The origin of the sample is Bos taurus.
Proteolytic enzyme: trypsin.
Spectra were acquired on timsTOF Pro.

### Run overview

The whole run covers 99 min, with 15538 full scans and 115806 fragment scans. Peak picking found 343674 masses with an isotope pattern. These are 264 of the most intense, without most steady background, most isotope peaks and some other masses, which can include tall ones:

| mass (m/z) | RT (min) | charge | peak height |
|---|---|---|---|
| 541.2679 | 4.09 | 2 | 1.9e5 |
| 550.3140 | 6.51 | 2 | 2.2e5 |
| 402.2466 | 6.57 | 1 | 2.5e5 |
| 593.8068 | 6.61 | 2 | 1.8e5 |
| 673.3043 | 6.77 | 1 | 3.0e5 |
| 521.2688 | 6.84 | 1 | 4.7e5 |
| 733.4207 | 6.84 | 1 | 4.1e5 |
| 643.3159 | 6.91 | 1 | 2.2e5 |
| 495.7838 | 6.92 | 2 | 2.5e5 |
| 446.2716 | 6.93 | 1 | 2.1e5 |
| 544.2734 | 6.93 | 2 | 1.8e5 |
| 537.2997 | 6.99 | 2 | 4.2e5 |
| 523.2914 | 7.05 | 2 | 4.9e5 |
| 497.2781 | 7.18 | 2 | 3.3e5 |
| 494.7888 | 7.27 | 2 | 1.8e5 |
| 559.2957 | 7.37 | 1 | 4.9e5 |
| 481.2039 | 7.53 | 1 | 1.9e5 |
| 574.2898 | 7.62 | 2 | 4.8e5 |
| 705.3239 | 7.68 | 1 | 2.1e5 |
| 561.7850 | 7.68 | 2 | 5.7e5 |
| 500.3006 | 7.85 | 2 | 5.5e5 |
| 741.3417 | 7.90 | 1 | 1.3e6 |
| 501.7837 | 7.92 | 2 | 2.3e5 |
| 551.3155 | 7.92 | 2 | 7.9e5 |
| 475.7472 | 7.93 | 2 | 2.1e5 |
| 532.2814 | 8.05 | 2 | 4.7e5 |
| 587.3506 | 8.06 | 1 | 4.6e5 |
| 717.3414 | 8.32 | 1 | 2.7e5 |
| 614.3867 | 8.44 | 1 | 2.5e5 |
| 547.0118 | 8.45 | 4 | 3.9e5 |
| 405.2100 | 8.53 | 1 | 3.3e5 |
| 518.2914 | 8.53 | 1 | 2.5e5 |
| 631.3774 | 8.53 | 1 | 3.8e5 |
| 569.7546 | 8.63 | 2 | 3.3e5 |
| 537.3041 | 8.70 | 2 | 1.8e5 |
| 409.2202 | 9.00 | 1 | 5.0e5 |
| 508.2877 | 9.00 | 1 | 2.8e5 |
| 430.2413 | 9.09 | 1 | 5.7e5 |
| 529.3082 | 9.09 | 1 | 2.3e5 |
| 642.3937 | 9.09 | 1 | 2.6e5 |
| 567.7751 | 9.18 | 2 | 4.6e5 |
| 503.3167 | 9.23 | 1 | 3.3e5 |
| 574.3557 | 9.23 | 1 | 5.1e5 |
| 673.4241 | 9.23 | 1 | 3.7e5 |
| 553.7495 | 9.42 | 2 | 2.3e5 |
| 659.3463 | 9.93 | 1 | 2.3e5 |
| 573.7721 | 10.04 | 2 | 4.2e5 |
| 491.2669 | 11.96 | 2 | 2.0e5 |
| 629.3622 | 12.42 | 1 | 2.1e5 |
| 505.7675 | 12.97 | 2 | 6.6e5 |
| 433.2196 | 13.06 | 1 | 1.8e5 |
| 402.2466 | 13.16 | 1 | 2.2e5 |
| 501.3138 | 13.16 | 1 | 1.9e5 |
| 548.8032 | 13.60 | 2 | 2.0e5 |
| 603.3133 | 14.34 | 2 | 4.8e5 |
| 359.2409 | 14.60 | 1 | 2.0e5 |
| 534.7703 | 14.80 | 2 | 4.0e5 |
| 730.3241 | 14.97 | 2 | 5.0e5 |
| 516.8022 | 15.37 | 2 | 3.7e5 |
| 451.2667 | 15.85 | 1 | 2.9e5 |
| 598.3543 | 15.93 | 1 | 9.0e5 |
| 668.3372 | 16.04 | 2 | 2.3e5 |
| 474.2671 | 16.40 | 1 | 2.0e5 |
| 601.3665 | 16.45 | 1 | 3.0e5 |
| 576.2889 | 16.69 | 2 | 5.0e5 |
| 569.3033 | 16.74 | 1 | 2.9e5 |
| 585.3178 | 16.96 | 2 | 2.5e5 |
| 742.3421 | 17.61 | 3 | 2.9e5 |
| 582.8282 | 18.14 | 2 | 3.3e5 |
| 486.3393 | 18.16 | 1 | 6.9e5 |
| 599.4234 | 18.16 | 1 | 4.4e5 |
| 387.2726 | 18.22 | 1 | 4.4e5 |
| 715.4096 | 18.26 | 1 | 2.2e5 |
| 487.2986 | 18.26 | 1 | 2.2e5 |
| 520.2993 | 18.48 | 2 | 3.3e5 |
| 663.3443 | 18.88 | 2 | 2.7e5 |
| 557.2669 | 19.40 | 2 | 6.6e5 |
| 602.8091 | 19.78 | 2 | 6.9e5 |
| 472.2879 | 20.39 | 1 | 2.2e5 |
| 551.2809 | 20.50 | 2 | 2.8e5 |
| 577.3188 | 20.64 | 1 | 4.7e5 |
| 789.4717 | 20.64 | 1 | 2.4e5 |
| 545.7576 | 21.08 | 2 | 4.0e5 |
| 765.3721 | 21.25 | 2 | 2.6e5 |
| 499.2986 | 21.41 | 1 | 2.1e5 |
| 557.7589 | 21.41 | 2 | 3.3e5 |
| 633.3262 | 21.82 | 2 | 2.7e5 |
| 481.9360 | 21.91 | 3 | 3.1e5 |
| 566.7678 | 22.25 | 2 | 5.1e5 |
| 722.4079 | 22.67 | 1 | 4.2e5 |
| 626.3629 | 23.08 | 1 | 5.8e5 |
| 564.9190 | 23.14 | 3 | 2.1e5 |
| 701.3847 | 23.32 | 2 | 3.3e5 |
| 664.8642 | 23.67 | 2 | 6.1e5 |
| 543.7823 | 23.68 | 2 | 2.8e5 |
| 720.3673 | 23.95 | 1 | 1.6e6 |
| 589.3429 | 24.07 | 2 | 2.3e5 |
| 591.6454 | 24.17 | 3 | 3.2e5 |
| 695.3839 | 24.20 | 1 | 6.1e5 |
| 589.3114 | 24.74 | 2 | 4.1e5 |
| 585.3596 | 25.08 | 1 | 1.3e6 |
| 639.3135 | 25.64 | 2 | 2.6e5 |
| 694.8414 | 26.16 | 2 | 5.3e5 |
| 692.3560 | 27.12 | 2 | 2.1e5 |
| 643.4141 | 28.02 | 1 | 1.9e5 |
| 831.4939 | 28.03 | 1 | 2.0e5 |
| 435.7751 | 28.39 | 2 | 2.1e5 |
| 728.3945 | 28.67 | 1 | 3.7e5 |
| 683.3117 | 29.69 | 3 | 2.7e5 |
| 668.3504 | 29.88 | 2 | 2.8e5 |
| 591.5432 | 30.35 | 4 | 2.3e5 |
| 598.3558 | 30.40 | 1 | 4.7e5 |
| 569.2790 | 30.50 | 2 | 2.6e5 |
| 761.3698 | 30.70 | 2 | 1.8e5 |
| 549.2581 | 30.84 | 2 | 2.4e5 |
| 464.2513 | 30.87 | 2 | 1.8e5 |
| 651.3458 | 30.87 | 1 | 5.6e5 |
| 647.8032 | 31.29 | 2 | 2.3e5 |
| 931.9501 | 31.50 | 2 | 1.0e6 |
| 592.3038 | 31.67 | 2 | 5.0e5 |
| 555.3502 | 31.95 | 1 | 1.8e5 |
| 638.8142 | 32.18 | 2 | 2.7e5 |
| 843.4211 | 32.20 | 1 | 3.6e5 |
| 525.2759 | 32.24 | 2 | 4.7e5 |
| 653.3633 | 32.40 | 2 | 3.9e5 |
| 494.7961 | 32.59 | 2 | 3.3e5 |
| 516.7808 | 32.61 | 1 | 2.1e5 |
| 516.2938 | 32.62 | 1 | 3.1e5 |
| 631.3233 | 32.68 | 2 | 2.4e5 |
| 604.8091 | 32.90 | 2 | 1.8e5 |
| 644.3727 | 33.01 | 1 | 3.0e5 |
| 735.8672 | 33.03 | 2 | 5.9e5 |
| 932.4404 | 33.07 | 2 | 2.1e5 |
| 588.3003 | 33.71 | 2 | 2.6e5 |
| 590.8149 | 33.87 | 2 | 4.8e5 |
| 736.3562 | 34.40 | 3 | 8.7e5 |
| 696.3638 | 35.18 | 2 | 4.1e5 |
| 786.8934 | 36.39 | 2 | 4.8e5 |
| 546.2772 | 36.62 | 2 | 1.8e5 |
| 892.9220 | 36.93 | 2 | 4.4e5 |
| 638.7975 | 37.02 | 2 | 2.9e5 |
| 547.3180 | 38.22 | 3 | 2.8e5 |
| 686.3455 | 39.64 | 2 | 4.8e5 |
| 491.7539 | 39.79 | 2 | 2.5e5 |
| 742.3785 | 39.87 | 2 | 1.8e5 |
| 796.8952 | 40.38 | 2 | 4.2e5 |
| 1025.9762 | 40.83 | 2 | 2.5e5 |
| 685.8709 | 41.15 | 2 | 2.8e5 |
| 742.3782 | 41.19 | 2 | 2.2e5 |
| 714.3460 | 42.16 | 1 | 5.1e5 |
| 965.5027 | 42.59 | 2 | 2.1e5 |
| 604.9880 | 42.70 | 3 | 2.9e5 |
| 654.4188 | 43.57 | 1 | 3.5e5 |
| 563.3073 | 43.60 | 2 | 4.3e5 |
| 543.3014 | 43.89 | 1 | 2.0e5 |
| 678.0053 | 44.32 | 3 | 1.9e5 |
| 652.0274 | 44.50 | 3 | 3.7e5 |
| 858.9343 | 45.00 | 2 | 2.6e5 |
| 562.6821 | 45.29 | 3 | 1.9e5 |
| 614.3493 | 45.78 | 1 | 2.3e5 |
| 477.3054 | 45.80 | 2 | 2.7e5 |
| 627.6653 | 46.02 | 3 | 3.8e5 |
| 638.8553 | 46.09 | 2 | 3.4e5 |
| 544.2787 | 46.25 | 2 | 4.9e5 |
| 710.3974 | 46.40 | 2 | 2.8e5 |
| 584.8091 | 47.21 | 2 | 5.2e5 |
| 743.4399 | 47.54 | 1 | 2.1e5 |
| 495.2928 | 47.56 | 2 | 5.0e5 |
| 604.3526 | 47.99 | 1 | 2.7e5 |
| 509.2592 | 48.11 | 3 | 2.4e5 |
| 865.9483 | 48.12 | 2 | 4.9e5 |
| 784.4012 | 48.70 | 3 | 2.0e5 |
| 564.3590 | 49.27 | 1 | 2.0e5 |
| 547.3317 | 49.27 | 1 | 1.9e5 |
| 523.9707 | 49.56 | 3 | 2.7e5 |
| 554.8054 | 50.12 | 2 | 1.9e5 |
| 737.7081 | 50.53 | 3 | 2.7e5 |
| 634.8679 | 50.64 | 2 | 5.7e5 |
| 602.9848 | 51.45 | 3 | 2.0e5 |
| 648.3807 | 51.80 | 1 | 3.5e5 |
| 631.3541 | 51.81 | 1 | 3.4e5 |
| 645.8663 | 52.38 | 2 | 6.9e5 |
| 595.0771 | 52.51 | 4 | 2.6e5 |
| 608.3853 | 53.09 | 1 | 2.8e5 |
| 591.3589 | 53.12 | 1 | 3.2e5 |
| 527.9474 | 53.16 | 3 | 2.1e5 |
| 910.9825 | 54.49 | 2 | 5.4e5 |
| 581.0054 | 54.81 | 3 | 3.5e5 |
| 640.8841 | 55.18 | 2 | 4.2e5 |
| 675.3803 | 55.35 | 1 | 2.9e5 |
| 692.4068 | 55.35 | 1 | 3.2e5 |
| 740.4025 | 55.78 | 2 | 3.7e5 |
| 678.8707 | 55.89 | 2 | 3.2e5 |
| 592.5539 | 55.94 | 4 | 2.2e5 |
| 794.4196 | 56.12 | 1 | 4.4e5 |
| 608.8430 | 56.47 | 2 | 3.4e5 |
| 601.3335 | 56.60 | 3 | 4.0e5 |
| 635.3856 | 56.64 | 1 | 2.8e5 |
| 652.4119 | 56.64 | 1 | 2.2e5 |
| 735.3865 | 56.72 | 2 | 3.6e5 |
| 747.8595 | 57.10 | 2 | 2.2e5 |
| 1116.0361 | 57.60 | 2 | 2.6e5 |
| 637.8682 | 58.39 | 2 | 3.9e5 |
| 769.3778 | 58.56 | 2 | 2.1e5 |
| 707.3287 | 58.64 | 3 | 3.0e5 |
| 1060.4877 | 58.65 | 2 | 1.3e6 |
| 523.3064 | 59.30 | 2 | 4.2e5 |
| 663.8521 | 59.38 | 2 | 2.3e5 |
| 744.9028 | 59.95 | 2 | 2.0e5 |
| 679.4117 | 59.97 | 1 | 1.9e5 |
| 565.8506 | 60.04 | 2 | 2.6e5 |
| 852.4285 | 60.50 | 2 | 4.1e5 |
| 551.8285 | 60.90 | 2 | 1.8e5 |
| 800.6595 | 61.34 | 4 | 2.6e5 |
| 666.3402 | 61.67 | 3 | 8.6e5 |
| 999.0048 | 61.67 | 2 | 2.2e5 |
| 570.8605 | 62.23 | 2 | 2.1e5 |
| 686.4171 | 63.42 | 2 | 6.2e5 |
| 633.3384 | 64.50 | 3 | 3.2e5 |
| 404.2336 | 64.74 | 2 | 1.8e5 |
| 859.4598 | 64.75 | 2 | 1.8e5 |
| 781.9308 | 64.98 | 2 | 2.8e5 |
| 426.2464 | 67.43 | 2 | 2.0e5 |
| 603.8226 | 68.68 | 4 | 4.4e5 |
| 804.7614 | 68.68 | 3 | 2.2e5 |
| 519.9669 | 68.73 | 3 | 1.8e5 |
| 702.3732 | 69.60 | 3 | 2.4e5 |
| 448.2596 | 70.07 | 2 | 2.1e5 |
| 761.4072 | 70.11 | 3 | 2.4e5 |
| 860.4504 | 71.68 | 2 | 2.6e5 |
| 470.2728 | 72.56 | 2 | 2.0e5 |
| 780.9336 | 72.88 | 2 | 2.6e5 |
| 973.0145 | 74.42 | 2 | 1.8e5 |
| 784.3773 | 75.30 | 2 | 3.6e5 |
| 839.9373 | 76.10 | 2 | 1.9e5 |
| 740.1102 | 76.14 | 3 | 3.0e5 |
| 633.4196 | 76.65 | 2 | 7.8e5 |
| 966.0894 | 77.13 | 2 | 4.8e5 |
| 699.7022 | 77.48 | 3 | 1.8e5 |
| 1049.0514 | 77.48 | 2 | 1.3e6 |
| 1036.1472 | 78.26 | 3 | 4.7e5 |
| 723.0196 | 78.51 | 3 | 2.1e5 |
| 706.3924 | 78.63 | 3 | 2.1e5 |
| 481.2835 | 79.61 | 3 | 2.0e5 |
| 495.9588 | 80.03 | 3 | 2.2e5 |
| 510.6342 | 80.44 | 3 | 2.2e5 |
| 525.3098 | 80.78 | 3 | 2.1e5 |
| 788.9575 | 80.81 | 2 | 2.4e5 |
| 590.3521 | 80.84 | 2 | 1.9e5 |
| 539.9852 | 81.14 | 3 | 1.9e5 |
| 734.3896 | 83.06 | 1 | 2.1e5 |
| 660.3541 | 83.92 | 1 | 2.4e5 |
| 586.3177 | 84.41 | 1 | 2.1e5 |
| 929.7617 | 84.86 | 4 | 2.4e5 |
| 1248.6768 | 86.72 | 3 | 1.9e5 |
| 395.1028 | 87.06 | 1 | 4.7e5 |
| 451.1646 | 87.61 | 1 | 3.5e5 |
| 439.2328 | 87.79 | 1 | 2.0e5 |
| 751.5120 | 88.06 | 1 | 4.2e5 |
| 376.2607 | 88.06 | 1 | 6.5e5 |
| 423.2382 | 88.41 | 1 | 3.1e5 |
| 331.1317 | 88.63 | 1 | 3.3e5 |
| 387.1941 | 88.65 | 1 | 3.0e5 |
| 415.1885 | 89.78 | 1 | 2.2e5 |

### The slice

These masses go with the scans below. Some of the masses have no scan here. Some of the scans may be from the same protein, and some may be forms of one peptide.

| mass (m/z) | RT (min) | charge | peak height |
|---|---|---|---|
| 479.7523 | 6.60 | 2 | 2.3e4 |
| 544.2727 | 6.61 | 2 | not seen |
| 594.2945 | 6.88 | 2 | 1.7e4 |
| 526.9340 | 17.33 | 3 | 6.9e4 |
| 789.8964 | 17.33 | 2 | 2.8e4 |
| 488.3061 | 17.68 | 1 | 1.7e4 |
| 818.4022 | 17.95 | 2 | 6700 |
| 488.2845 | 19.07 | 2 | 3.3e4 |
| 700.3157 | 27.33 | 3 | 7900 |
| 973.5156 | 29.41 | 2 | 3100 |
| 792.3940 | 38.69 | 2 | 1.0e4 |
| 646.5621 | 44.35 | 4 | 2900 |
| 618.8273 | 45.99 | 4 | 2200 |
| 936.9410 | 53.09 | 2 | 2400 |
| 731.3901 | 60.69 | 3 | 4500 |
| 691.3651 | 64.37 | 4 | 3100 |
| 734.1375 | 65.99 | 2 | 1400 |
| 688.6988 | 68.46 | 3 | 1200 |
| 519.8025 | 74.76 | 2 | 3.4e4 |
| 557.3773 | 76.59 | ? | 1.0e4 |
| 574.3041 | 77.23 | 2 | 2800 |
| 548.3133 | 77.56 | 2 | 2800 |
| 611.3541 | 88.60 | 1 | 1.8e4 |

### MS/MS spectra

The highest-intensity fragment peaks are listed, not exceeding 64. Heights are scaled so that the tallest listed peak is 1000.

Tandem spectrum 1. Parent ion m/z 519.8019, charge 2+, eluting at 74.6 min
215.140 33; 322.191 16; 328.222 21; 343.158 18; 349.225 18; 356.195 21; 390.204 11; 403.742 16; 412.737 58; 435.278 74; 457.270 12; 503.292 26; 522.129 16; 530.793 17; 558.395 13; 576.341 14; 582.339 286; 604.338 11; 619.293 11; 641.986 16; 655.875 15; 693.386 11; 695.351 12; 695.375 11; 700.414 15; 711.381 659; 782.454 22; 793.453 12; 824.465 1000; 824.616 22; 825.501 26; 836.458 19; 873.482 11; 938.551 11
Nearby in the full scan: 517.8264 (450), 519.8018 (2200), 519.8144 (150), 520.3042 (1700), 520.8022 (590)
Putative peptide: TLIEFLFR
P(correct): 99%
Source protein: Cytosol aminopeptidase (LAP3, P00727)
Ions assigned: 322.19 (y2+); 435.28 (y3+); 582.34 (y4+); 711.38 (y5+); 356.20 (y5++); 824.47 (y6+); 412.74 (y6++); 215.14 (b2+); 328.22 (b3+); 457.27 (b4+); 604.34 (b5+); 576.34 (a5+); 390.20 (internal IEF)

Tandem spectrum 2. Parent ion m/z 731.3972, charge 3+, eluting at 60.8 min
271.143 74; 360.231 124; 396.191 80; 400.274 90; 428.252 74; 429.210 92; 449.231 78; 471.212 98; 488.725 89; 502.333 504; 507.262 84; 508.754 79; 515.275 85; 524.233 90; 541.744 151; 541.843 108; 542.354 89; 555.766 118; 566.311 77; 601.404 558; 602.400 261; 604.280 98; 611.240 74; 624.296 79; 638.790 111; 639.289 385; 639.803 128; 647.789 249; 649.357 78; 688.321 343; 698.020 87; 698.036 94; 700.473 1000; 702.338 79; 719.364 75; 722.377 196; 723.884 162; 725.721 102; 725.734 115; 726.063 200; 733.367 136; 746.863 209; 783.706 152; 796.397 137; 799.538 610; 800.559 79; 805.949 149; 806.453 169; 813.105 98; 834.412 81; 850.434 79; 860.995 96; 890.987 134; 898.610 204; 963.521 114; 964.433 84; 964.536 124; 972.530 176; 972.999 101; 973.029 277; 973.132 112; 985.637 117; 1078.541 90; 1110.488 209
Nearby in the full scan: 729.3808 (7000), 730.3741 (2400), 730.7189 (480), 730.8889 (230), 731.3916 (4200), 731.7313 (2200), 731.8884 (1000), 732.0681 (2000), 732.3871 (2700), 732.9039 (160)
Putative peptide: TFYGLHEDFPSVVVVGLGKK
P(correct): 99%
Source protein: Cytosol aminopeptidase (LAP3, P00727)
Ions assigned: 502.33 (y5+); 601.40 (y6+); 700.47 (y7+); 799.54 (y8+); 400.27 (y8++); 898.61 (y9+); 985.64 (y10+); 541.84 (y11++); 805.95 (y15++); 890.99 (y17++); 972.53 (y18++); 719.36 (b6+); 1110.49 (b9+); 604.28 (b10++); 647.79 (b11++); 746.86 (b13++); 796.40 (b14++); 963.52 (y18-H2O++); 638.79 (b11-H2O++); 688.32 (b12-H2O++); 725.72 (p-NH3+++); 806.45 (y15++ iso1); 973.03 (y18++ iso1)

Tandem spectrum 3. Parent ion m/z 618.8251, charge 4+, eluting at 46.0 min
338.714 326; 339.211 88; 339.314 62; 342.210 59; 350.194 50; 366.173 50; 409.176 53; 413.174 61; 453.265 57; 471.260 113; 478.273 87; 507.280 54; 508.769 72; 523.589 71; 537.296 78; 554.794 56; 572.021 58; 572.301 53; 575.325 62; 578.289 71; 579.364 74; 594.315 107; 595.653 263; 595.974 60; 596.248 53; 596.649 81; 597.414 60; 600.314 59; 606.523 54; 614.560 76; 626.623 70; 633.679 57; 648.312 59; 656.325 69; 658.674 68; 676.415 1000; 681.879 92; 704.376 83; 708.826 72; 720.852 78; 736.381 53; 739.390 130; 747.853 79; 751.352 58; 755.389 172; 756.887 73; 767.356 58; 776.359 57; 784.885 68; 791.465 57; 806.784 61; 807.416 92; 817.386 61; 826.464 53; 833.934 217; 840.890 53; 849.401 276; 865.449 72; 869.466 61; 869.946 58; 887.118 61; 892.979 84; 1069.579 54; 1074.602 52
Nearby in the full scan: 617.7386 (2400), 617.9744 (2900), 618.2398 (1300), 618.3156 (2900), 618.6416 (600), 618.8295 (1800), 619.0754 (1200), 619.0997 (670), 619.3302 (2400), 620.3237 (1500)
Putative peptide: WAHLDIAGVM(+15.99)TNKDEVPYLRK
P(correct): 90%
Source protein: Cytosol aminopeptidase (LAP3, P00727)
Ions assigned: 579.36 (y4+); 676.42 (y5+); 338.71 (y5++); 681.88 (y11++); 755.39 (y12++); 572.30 (y20++++); 736.38 (b6+); 807.42 (b7+); 784.89 (b14++); 523.59 (b14+++); 849.40 (b15++); 776.36 (b14-NH3++); 840.89 (b15-NH3++); 614.56 (p-NH3++++)

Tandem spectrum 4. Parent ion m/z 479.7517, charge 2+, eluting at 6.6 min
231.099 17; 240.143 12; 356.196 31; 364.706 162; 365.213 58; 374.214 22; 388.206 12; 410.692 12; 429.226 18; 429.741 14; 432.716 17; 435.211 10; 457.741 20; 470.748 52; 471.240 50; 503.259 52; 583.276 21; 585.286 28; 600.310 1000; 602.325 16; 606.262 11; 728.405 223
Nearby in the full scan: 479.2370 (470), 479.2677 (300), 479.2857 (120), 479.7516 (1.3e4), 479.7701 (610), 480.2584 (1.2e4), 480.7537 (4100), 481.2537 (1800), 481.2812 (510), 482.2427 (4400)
Putative peptide: TEKPEQAR
P(correct): 99%
Source protein: Protein HP-20 homolog (Q2KIT0)
Ions assigned: 374.21 (y3+); 503.26 (y4+); 600.31 (y5+); 728.41 (y6+); 364.71 (y6++); 429.23 (y7++); 231.10 (b2+); 585.29 (b5+); 583.28 (y5-NH3+); 356.20 (y6-NH3++); 470.75 (p-H2O++); 471.24 (p-NH3++)

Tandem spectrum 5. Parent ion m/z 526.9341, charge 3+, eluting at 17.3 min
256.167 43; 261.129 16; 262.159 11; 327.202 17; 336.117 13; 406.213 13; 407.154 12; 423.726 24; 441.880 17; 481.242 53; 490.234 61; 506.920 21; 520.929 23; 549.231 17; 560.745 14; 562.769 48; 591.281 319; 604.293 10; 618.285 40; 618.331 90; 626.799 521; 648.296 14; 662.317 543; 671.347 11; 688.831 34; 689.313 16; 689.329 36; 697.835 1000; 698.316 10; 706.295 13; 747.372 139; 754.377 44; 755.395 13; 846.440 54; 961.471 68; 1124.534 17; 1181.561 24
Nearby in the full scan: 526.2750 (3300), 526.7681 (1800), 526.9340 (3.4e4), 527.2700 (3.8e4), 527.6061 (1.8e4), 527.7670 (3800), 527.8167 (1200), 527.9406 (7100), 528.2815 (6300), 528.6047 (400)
Putative peptide: ALAAAGYDVEKNNSR
P(correct): 99%
Source protein: Histone H1.2 (H1-2, P02253) (or a close relative)
Ions assigned: 490.23 (y4+); 747.37 (y6+); 846.44 (y7+); 423.73 (y7++); 481.24 (y8++); 1124.53 (y9+); 562.77 (y9++); 1181.56 (y10+); 591.28 (y10++); 626.80 (y11++); 662.32 (y12++); 441.88 (y12+++); 697.84 (y13++); 754.38 (y14++); 256.17 (b3+); 327.20 (b4+); 618.33 (b7+); 961.47 (b10+); 618.29 (y11-NH3++); 688.83 (y13-H2O++); 689.33 (y13-NH3++); 520.93 (p-H2O+++); 336.12 (internal GYD); 407.15 (internal AGYD)

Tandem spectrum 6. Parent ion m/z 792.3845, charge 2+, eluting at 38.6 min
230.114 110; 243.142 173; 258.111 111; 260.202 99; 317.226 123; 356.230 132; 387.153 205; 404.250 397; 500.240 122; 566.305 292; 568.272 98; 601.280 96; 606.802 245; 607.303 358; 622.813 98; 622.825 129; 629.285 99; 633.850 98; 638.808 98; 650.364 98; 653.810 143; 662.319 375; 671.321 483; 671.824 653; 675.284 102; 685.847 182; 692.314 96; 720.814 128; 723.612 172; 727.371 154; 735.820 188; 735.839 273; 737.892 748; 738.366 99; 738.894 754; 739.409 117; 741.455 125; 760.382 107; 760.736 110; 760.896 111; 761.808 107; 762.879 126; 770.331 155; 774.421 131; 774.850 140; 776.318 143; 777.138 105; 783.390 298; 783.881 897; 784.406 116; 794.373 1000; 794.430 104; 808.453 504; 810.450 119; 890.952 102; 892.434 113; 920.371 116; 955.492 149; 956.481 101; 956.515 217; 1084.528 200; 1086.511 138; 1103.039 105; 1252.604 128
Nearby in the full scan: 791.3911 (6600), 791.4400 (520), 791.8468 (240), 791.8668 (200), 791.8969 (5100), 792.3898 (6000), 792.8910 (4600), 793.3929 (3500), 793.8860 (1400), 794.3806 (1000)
Putative peptide: IEEQEM(+15.99)GSFLSVAK
P(correct): 99%
Source protein: Cytosol aminopeptidase (LAP3, P00727)
Ions assigned: 404.25 (y4+); 808.45 (y8+); 955.49 (y9+); 1084.53 (y10+); 606.80 (y11++); 671.32 (y12++); 735.84 (y13++); 500.24 (b4+); 629.29 (b5+); 776.32 (b6+); 920.37 (b8+); 662.32 (y12-H2O++); 601.28 (a5+); 760.38 (p-CH4SO++); 783.39 (p-H2O++); 783.88 (p-NH3++); 387.15 (internal EEQ); 607.30 (y11++ iso1); 671.82 (y12++ iso1)

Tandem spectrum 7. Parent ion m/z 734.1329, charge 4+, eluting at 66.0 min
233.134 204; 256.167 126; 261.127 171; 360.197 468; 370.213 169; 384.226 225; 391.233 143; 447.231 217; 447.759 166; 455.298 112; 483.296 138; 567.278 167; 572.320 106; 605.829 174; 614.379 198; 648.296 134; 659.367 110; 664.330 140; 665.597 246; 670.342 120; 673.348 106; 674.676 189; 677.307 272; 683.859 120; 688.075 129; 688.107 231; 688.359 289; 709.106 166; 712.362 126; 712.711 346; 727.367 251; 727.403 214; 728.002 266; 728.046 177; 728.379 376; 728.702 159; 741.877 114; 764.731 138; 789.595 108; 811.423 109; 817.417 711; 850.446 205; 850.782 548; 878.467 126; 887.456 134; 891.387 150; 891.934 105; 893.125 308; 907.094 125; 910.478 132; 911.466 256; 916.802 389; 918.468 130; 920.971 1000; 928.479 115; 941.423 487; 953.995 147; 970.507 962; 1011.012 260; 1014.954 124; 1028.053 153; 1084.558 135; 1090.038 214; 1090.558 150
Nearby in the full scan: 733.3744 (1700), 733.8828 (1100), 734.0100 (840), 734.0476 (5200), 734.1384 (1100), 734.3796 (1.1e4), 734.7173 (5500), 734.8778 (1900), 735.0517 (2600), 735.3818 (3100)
Putative peptide: not identified

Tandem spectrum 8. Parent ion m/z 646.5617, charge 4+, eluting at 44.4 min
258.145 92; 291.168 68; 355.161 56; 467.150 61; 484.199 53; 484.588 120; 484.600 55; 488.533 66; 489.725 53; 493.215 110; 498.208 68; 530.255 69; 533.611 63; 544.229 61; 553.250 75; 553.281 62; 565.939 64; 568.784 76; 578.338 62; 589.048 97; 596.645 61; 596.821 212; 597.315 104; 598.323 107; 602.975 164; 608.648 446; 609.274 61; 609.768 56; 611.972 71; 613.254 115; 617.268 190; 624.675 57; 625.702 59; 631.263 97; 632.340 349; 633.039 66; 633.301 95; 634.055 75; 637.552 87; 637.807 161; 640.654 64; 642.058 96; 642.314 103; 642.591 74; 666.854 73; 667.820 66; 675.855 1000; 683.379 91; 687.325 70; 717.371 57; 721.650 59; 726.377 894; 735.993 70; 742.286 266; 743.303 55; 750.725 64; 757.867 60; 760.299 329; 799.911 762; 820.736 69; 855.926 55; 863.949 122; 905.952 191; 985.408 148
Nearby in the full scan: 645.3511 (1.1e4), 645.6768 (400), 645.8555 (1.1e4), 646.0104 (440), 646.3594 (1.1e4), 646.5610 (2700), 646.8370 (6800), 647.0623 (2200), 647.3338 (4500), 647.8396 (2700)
Putative peptide: EKEEDEPQFTSAGENFNKLVSGK
P(correct): 90%
Source protein: Cytosol aminopeptidase (LAP3, P00727)
Ions assigned: 291.17 (y3+); 596.82 (y11++); 632.34 (y12++); 675.86 (y13++); 726.38 (y14++); 484.59 (y14+++); 799.91 (y15++); 533.61 (y15+++); 863.95 (y16++); 608.65 (y17+++); 258.15 (b2+); 631.26 (b5+); 760.30 (b6+); 985.41 (b8+); 493.22 (b8++); 617.27 (b10++); 666.85 (y13-H2O++); 717.37 (y14-H2O++); 613.25 (b5-H2O+); 742.29 (b6-H2O+); 484.20 (b8-H2O++); 642.06 (p-H2O++++); 355.16 (internal EPQ); 642.31 (p-H2O++++ iso1)

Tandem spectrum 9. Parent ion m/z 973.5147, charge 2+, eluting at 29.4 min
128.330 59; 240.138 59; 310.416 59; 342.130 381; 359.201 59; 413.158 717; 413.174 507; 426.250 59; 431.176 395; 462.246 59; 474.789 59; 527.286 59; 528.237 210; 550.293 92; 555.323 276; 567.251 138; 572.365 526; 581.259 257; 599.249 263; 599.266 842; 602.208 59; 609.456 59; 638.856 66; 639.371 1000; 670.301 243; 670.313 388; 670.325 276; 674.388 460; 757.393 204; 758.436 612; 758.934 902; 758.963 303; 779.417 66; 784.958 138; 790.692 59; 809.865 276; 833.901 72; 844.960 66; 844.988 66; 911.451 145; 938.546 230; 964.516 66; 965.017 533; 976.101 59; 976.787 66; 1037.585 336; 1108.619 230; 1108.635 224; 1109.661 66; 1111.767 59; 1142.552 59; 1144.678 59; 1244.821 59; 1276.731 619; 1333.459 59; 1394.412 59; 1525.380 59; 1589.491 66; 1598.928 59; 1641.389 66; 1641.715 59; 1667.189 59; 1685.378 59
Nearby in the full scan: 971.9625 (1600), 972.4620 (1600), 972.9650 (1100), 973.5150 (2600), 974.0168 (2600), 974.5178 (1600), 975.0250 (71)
Putative peptide: (+42.01)-SETAPAAPAAAPPAEKTPVK
P(correct): 40%
Source protein: Histone H1.2 (H1-2, P02253), if the peptide is right
Ions assigned: 572.37 (y5+); 1037.59 (y10+); 1108.64 (y11+); 1276.73 (y13+); 638.86 (y13++); 674.39 (y14++); 758.44 (y16++); 431.18 (b4+); 528.24 (b5+); 599.27 (b6+); 670.30 (b7+); 784.96 (y17-H2O++); 342.13 (b3-H2O+); 413.17 (b4-H2O+); 581.26 (b6-H2O+); 964.52 (p-H2O++); 965.02 (p-NH3++); 758.93 (y16++ iso1)

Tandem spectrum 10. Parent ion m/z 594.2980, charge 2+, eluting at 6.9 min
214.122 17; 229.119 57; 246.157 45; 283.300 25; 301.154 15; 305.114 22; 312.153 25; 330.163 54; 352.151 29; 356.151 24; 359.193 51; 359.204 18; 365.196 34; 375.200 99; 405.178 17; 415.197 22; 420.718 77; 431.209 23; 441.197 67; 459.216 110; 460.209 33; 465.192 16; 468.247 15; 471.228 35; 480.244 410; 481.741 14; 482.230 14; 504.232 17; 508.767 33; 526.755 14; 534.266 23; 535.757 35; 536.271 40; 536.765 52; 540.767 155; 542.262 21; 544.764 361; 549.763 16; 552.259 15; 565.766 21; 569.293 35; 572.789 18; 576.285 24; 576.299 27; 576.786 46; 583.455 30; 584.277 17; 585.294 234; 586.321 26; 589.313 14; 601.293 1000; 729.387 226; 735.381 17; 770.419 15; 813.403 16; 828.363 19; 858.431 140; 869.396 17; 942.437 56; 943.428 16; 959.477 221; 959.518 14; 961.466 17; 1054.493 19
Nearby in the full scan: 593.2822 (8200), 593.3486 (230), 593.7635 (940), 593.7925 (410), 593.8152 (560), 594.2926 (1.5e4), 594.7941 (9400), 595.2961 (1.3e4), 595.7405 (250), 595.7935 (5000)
Putative peptide: VETEKPEQ(+0.98)AR
P(correct): 99%
Source protein: Protein HP-20 homolog (Q2KIT0)
Ions assigned: 246.16 (y2+); 375.20 (y3+); 504.23 (y4+); 601.29 (y5+); 301.15 (y5++); 729.39 (y6+); 365.20 (y6++); 858.43 (y7+); 959.48 (y8+); 480.24 (y8++); 544.76 (y9++); 229.12 (b2+); 330.16 (b3+); 459.22 (b4+); 813.40 (b7+); 942.44 (b8+); 584.28 (y5-NH3+); 420.72 (y7-H2O++); 535.76 (y9-H2O++); 312.15 (b3-H2O+); 441.20 (b4-H2O+); 569.29 (b5-H2O+); 585.29 (p-H2O++); 359.19 (internal TEK)

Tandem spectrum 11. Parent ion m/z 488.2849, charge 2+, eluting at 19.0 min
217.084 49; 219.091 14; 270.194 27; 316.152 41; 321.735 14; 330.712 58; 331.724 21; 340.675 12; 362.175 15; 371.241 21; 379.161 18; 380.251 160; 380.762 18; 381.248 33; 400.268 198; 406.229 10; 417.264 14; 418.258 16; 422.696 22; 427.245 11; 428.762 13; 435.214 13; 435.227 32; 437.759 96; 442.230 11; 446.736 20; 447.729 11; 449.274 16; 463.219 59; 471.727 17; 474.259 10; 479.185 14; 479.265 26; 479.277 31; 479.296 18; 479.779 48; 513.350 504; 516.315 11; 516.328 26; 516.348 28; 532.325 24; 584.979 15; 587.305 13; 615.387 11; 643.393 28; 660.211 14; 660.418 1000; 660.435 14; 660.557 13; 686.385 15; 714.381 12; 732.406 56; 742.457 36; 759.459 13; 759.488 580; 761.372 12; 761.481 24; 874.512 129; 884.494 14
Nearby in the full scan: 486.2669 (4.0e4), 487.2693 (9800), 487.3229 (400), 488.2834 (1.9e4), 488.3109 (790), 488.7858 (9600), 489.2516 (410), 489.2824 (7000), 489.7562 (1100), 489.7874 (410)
Putative peptide: TDVFIRPK
P(correct): 99%
Source protein: Cytosol aminopeptidase (LAP3, P00727)
Ions assigned: 400.27 (y3+); 513.35 (y4+); 660.42 (y5+); 330.71 (y5++); 759.49 (y6+); 380.25 (y6++); 874.51 (y7+); 437.76 (y7++); 217.08 (b2+); 316.15 (b3+); 463.22 (b4+); 732.41 (b6+); 643.39 (y5-NH3+); 742.46 (y6-NH3+); 428.76 (y7-H2O++); 714.38 (b6-H2O+); 406.23 (b7-H2O++); 435.23 (a4+); 479.28 (p-H2O++); 479.78 (p-NH3++); 270.19 (internal IR); 417.26 (internal FIR); 516.33 (internal VFIR)

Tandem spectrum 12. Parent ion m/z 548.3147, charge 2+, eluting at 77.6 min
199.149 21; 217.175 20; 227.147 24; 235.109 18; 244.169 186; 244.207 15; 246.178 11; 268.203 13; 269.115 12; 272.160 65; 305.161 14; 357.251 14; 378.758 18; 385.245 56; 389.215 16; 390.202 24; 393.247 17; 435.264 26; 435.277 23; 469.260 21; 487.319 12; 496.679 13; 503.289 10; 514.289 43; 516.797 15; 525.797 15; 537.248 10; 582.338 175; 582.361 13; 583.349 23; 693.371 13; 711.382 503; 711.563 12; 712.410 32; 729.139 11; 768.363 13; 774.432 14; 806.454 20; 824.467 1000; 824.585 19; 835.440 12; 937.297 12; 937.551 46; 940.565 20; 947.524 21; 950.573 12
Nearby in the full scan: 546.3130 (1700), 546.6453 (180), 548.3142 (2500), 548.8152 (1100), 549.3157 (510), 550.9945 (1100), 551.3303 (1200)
Compared with scan 1, this peptide measures about 57.03 Da heavier. Recurring here: that scan's y3+, y4+, y5+ and y6+. Moved by the same mass: that scan's b2+ to 272.16, b3+ to 385.25, b4+ to 514.29.
Putative peptide: (+57.02)-TLIEFLFR
P(correct): 85%
Source protein: Cytosol aminopeptidase (LAP3, P00727)
Ions assigned: 435.28 (y3+); 582.34 (y4+); 711.38 (y5+); 824.47 (y6+); 937.55 (y7+); 272.16 (b2+); 385.25 (b3+); 514.29 (b4+); 774.43 (b6+); 305.16 (y2-NH3+); 693.37 (y5-H2O+); 806.45 (y6-H2O+); 244.17 (a2+); 357.25 (a3+); 390.20 (internal IEF); 503.29 (internal LIEF)

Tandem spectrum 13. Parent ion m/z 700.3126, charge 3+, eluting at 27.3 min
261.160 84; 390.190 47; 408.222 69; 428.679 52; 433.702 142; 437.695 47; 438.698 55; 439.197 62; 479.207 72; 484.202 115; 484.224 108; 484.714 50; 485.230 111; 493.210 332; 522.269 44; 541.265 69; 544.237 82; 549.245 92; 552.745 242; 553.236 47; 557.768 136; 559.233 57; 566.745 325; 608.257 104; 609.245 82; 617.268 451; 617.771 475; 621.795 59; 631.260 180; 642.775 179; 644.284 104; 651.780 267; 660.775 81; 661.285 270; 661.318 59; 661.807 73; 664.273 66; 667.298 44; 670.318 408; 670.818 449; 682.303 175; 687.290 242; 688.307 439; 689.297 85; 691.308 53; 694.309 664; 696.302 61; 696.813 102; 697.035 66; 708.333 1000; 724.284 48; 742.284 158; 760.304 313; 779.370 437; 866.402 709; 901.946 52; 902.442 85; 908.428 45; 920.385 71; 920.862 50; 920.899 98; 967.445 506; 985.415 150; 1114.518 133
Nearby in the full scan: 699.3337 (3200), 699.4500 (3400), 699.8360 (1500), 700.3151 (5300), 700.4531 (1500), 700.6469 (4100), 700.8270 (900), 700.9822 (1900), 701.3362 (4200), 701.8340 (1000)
Compared with scan 8, this peptide measures about 484.30 Da lighter. Shared peaks include that scan's b5+, b6+, b8+, b8++ and b10++. Moved by the same mass, divided by the ion's charge: that scan's y12++ to 390.19 (y7++ here), y13++ to 433.70 (y8++ here), y14++ to 484.22 (y9++ here), y15++ to 557.77 (y10++ here), y16++ to 621.80 (y11++ here).
Putative peptide: EKEEDEPQFTSAGENFNK
P(correct): 99%
Source protein: Cytosol aminopeptidase (LAP3, P00727)
Ions assigned: 261.16 (y2+); 408.22 (y3+); 522.27 (y4+); 708.33 (y6+); 779.37 (y7+); 390.19 (y7++); 866.40 (y8+); 433.70 (y8++); 967.45 (y9+); 484.22 (y9++); 1114.52 (y10+); 557.77 (y10++); 621.80 (y11++); 670.32 (y12++); 631.26 (b5+); 760.30 (b6+); 985.42 (b8+); 493.21 (b8++); 566.75 (b9++); 617.27 (b10++); 660.78 (b11++); 696.30 (b12++); 691.31 (y6-NH3+); 549.25 (y10-NH3++); 661.32 (y12-H2O++); 661.81 (y12-NH3++); 742.28 (b6-H2O+); 484.20 (b8-H2O++); 608.26 (b10-H2O++); 651.78 (b11-H2O++); 687.29 (b12-H2O++); 694.31 (p-H2O+++); 617.77 (b10++ iso1); 670.82 (y12++ iso1)

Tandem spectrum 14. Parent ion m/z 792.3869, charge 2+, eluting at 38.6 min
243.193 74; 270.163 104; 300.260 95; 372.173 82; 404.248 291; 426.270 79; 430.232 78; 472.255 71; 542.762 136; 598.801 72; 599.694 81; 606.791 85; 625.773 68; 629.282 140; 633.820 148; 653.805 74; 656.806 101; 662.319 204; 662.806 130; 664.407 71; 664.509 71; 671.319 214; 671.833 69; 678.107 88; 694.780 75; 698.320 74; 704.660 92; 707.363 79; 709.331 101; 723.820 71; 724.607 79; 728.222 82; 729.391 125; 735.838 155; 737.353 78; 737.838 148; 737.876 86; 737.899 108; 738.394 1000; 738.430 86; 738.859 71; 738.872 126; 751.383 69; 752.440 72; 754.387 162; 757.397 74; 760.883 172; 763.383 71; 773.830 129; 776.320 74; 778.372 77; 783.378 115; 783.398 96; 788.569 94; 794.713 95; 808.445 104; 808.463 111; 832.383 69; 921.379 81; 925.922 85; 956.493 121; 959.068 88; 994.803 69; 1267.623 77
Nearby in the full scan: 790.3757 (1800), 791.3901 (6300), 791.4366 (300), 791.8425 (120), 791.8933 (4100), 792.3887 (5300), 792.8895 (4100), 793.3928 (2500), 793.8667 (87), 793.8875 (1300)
The same precursor as scan 6 and at about the same time. The peaks in common include scan 6's b5+, b6+, y4+, y8+, y11++, y12++ and y13++.
Putative peptide: IEEQEM(+15.99)GSFLSVAK
P(correct): 99%
Source protein: Cytosol aminopeptidase (LAP3, P00727)
Ions assigned: 404.25 (y4+); 664.41 (y6+); 808.46 (y8+); 542.76 (y10++); 606.79 (y11++); 671.32 (y12++); 735.84 (y13++); 372.17 (b3+); 629.28 (b5+); 776.32 (b6+); 662.32 (y12-H2O++); 662.81 (y12-NH3++); 783.38 (p-H2O++)

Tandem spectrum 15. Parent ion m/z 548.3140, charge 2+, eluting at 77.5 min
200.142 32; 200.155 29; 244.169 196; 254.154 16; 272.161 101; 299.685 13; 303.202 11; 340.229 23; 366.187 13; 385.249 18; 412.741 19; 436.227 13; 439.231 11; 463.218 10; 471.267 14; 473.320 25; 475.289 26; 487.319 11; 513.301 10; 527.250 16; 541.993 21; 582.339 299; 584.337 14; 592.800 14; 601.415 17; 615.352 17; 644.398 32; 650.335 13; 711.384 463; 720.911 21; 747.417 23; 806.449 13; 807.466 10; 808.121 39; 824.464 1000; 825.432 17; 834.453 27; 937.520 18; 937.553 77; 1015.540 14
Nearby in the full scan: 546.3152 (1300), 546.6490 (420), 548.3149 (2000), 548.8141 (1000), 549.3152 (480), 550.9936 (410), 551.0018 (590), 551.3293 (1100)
Same precursor as scan 12 and at about the same time. The peaks in common include scan 12's b2+, b3+, y4+, y5+, y6+ and y7+.
Putative peptide: (+57.02)-TLIEFLFR
P(correct): 80%
Source protein: Cytosol aminopeptidase (LAP3, P00727), if the peptide is right
Ions assigned: 582.34 (y4+); 711.38 (y5+); 824.46 (y6+); 412.74 (y6++); 937.55 (y7+); 272.16 (b2+); 385.25 (b3+); 806.45 (y6-H2O+); 254.15 (b2-H2O+); 244.17 (a2+)

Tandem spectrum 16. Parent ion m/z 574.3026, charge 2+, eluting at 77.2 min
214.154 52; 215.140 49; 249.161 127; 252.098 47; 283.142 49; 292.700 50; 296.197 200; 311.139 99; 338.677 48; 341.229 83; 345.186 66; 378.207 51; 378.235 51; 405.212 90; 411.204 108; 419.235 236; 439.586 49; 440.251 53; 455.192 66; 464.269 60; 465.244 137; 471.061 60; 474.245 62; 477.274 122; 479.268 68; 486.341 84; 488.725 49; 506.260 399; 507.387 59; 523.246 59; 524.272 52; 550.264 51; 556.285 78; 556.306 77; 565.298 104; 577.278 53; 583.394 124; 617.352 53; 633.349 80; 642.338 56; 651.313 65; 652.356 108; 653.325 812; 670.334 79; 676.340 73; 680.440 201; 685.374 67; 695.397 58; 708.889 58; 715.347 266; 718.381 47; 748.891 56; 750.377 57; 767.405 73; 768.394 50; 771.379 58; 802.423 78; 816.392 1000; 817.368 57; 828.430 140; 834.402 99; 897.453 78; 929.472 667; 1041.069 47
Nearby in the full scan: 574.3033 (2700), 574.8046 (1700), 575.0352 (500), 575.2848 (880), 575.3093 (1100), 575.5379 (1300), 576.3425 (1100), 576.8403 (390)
Putative peptide: VTIYFSGFLT
P(correct): 90%
Source protein: Protein HP-20 homolog (Q2KIT0)
Ions assigned: 524.27 (y5+); 834.40 (y7+); 477.27 (b4+); 768.39 (b7+); 215.14 (y2-H2O+); 419.24 (y4-H2O+); 506.26 (y5-H2O+); 653.33 (y6-H2O+); 816.39 (y7-H2O+); 929.47 (y8-H2O+); 296.20 (b3-H2O+); 750.38 (b7-H2O+); 897.45 (b8-H2O+); 565.30 (p-H2O++); 283.14 (internal YF-CO); 311.14 (internal YF); 405.21 (internal SGFL); 455.19 (internal YFSG)

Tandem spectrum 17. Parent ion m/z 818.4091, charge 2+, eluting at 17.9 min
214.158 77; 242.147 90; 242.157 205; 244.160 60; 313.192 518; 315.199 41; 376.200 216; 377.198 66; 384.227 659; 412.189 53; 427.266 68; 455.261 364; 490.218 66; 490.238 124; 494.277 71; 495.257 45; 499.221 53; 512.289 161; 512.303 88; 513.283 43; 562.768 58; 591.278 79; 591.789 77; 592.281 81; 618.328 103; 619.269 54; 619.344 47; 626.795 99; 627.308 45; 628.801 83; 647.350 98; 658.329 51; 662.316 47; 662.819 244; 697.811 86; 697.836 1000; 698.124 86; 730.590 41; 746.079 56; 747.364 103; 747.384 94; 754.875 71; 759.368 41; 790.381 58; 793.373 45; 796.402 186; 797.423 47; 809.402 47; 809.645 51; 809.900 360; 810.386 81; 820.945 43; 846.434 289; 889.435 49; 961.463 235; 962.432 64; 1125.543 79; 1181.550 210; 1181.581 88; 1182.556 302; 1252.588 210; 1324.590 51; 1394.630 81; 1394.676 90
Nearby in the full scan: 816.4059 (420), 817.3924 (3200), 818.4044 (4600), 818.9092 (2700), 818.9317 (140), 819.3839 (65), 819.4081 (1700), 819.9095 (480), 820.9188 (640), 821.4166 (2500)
Relative to scan 5, this peptide measures about 57.02 Da heavier. The peaks in common include scan 5's y6+, y7+, y9++, y10+, y10++, y11++, y12++ and y13++. Shifted by that mass: that scan's b3+ to 313.19, b4+ to 384.23.
Putative peptide: (+57.02)-ALAAAGYDVEKNNSR
P(correct): 75%
Source protein: Histone H1.2 (H1-2, P02253) (or a close relative), if the peptide is right
Ions assigned: 376.20 (y3+); 490.24 (y4+); 618.33 (y5+); 747.38 (y6+); 846.43 (y7+); 961.46 (y8+); 562.77 (y9++); 1181.55 (y10+); 591.28 (y10++); 1252.59 (y11+); 626.80 (y11++); 662.32 (y12++); 1394.68 (y13+); 697.84 (y13++); 242.15 (b2+); 313.19 (b3+); 384.23 (b4+); 455.26 (b5+); 512.29 (b6+); 790.38 (b8+); 889.44 (b9+); 494.28 (b6-H2O+); 214.16 (a2+); 427.27 (a5+); 809.40 (p-H2O++); 809.90 (p-NH3++); 1182.56 (y10+ iso1)

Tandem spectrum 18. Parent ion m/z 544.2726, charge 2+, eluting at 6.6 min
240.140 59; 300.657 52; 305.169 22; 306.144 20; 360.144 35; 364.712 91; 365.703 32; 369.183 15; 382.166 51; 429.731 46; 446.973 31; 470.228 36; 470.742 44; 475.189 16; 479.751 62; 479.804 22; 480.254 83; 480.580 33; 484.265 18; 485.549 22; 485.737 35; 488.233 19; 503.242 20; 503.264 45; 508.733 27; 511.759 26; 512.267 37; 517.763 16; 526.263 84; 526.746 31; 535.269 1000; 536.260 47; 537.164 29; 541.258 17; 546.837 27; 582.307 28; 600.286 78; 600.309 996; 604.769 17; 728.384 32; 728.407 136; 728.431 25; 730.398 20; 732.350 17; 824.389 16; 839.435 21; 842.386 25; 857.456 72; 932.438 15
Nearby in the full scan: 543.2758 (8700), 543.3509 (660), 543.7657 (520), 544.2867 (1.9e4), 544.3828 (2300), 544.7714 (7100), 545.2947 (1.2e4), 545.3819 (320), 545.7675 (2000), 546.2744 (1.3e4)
Compared with scan 4, the neutral mass is about 129.04 Da heavier. Shared peaks include scan 4's y4+, y5+, y6+ and y6++. Shifted by that mass: that scan's b2+ to 360.14 (b3+ here).
Putative peptide: ETEKPEQAR
P(correct): 99%
Source protein: Protein HP-20 homolog (Q2KIT0)
Ions assigned: 503.26 (y4+); 600.31 (y5+); 300.66 (y5++); 728.41 (y6+); 364.71 (y6++); 857.46 (y7+); 479.75 (y8++); 360.14 (b3+); 488.23 (b4+); 842.39 (b7+); 582.31 (y5-H2O+); 839.44 (y7-H2O+); 470.74 (y8-H2O++); 470.23 (b4-H2O+); 824.39 (b7-H2O+); 535.27 (p-H2O++)

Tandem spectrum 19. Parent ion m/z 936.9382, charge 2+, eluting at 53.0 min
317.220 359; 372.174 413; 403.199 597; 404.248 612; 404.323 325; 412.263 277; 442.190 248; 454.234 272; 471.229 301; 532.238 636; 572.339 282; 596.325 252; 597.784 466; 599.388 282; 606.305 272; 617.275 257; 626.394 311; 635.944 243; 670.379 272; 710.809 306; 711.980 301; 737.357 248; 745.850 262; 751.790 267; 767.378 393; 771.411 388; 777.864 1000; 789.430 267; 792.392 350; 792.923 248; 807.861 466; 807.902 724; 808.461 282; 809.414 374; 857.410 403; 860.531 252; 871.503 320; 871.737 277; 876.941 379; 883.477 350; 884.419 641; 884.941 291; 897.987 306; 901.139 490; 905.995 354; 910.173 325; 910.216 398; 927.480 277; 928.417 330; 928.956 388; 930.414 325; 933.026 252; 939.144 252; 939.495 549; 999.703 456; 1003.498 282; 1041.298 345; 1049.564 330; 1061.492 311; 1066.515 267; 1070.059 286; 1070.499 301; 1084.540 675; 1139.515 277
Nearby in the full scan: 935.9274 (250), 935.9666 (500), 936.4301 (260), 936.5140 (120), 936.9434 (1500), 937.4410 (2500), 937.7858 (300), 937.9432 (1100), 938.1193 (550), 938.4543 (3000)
Putative peptide: SW(+15.99)IEEQEM(+15.99)GSFLSVAK
P(correct): 40%
Source protein: Cytosol aminopeptidase (LAP3, P00727), if the peptide is right
Ions assigned: 317.22 (y3+); 404.25 (y4+); 808.46 (y8+); 1084.54 (y10+); 792.39 (y14++); 403.20 (b3+); 532.24 (b4+); 1066.52 (y10-H2O+); 884.42 (y15-H2O++); 928.42 (p-NH3++)

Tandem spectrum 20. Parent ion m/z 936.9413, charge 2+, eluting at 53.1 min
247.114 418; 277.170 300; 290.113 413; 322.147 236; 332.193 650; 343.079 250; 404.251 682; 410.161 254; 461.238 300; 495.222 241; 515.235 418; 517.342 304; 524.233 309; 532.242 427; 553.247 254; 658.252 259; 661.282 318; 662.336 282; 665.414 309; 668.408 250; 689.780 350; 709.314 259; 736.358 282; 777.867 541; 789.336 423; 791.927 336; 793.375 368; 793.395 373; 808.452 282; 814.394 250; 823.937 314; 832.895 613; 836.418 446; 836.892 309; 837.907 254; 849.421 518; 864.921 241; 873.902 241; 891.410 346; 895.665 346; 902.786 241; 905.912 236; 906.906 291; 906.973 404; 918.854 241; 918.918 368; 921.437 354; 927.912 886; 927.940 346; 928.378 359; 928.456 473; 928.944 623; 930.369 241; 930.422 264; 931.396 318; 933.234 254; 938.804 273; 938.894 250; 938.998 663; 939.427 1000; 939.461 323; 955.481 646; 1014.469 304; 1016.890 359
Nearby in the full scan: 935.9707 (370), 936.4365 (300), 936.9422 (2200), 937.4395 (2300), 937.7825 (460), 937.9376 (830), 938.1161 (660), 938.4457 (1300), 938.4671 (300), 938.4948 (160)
Relative to scan 14, the neutral mass is about 289.11 Da heavier. The peaks in common include scan 14's y4+ and y8+. Shifted by that mass: that scan's b3+ to 661.28 (b5+ here).
Putative peptide: SW(+15.99)IEEQEM(+15.99)GSFLSVAK
P(correct): 70%
Source protein: Cytosol aminopeptidase (LAP3, P00727), if the peptide is right
Ions assigned: 404.25 (y4+); 517.34 (y5+); 808.45 (y8+); 955.48 (y9+); 290.11 (b2+); 532.24 (b4+); 661.28 (b5+); 789.34 (b6+); 927.94 (p-H2O++)

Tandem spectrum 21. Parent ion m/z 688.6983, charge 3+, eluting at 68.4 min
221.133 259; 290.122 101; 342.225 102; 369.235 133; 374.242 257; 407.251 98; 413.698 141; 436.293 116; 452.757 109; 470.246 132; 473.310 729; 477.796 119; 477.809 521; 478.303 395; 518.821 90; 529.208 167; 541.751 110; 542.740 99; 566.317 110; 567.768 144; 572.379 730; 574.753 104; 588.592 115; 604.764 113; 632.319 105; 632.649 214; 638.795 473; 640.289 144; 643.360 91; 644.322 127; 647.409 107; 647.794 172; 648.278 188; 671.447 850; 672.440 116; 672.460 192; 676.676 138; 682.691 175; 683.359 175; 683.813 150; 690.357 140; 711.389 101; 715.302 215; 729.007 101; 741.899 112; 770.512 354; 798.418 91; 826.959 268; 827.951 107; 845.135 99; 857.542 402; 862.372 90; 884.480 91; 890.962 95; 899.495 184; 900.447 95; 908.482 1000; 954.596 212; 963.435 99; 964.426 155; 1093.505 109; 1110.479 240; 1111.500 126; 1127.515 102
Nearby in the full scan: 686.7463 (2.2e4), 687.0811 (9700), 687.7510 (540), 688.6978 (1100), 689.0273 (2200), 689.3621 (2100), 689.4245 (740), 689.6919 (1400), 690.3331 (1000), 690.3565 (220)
Compared with scan 2, this peptide measures about 128.10 Da lighter. Recurring here: scan 2's b9+ and b11++. Shifted by that mass: that scan's y5+ to 374.24 (y4+ here), y6+ to 473.31 (y5+ here), y7+ to 572.38 (y6+ here), y8+ to 671.45 (y7+ here), y9+ to 770.51 (y8+ here).
Putative peptide: TFYGLHEDFPSVVVVGLGK
P(correct): 99%
Source protein: Cytosol aminopeptidase (LAP3, P00727)
Ions assigned: 374.24 (y4+); 473.31 (y5+); 572.38 (y6+); 671.45 (y7+); 770.51 (y8+); 857.54 (y9+); 954.60 (y10+); 477.81 (y10++); 741.90 (y14++); 826.96 (y16++); 908.48 (y17++); 963.44 (b8+); 1110.48 (b9+); 647.79 (b11++); 899.50 (y17-H2O++); 638.80 (b11-H2O++); 682.69 (p-H2O+++); 529.21 (internal HEDF)

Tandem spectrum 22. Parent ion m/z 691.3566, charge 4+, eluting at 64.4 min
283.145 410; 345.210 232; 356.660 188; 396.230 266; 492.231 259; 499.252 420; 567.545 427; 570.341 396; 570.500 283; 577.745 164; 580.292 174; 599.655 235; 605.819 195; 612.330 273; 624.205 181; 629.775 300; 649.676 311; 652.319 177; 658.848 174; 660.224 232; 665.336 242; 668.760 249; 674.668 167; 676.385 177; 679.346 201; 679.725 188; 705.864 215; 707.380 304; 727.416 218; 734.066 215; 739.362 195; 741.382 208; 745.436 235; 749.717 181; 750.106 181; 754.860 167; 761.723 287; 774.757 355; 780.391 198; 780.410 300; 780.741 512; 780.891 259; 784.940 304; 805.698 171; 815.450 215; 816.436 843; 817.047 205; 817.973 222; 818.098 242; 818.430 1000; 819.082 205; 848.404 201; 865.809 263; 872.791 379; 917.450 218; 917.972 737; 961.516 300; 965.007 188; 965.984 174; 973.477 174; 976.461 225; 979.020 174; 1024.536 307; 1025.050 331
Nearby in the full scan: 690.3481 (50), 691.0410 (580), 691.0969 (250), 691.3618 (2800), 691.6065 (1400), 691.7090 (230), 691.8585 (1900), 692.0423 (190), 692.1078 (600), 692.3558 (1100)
Putative peptide: no peptide assigned

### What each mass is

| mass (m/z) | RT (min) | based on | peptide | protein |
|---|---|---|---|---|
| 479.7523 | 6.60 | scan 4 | TEKPEQAR | Protein HP-20 homolog (Q2KIT0) |
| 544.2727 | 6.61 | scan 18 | ETEKPEQAR | Protein HP-20 homolog (Q2KIT0) |
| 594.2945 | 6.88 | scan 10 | VETEKPEQ(+0.98)AR | Protein HP-20 homolog (Q2KIT0) |
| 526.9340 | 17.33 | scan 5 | ALAAAGYDVEKNNSR | H1-2 (or a close relative) |
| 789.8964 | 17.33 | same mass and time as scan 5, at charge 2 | ALAAAGYDVEKNNSR | H1-2 (or a close relative) |
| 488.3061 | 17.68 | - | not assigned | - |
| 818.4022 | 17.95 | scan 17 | (+57.02)-ALAAAGYDVEKNNSR (uncertain) | H1-2 (or a close relative), if the peptide is right |
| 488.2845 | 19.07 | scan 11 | TDVFIRPK | LAP3 |
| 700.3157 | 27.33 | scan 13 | EKEEDEPQFTSAGENFNK | LAP3 |
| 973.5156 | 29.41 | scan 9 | (+42.01)-SETAPAAPAAAPPAEKTPVK (only a guess) | H1-2, if the peptide is right |
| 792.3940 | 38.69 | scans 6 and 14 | IEEQEM(+15.99)GSFLSVAK | LAP3 |
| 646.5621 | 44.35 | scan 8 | EKEEDEPQFTSAGENFNKLVSGK | LAP3 |
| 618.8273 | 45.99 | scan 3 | WAHLDIAGVM(+15.99)TNKDEVPYLRK | LAP3 |
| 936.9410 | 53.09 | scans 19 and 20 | SW(+15.99)IEEQEM(+15.99)GSFLSVAK (uncertain) | LAP3, if the peptide is right |
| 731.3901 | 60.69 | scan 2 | TFYGLHEDFPSVVVVGLGKK | LAP3 |
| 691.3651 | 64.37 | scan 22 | not assigned | - |
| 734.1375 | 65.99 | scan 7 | not assigned | - |
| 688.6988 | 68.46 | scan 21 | TFYGLHEDFPSVVVVGLGK | LAP3 |
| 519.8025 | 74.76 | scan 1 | TLIEFLFR | LAP3 |
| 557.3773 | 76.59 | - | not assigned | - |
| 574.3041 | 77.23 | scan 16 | VTIYFSGFLT | Protein HP-20 homolog (Q2KIT0) |
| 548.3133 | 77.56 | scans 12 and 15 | (+57.02)-TLIEFLFR | LAP3 |
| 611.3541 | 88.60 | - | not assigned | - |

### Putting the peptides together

- Scans 1, 2, 3, 6, 8, 11, 12, 13, 14 and 21: 8 peptides of Cytosol aminopeptidase (LAP3, P00727). These scans cover residues 44-66, 85-104, 230-237, 240-253, 477-497 and 506-513 of its 519 residues. Scans 15, 19 and 20 may belong here too.
- Scans 4, 10, 16 and 18: 4 peptides of Protein HP-20 homolog (Q2KIT0). These scans cover residues 172-191 of its 191 residues.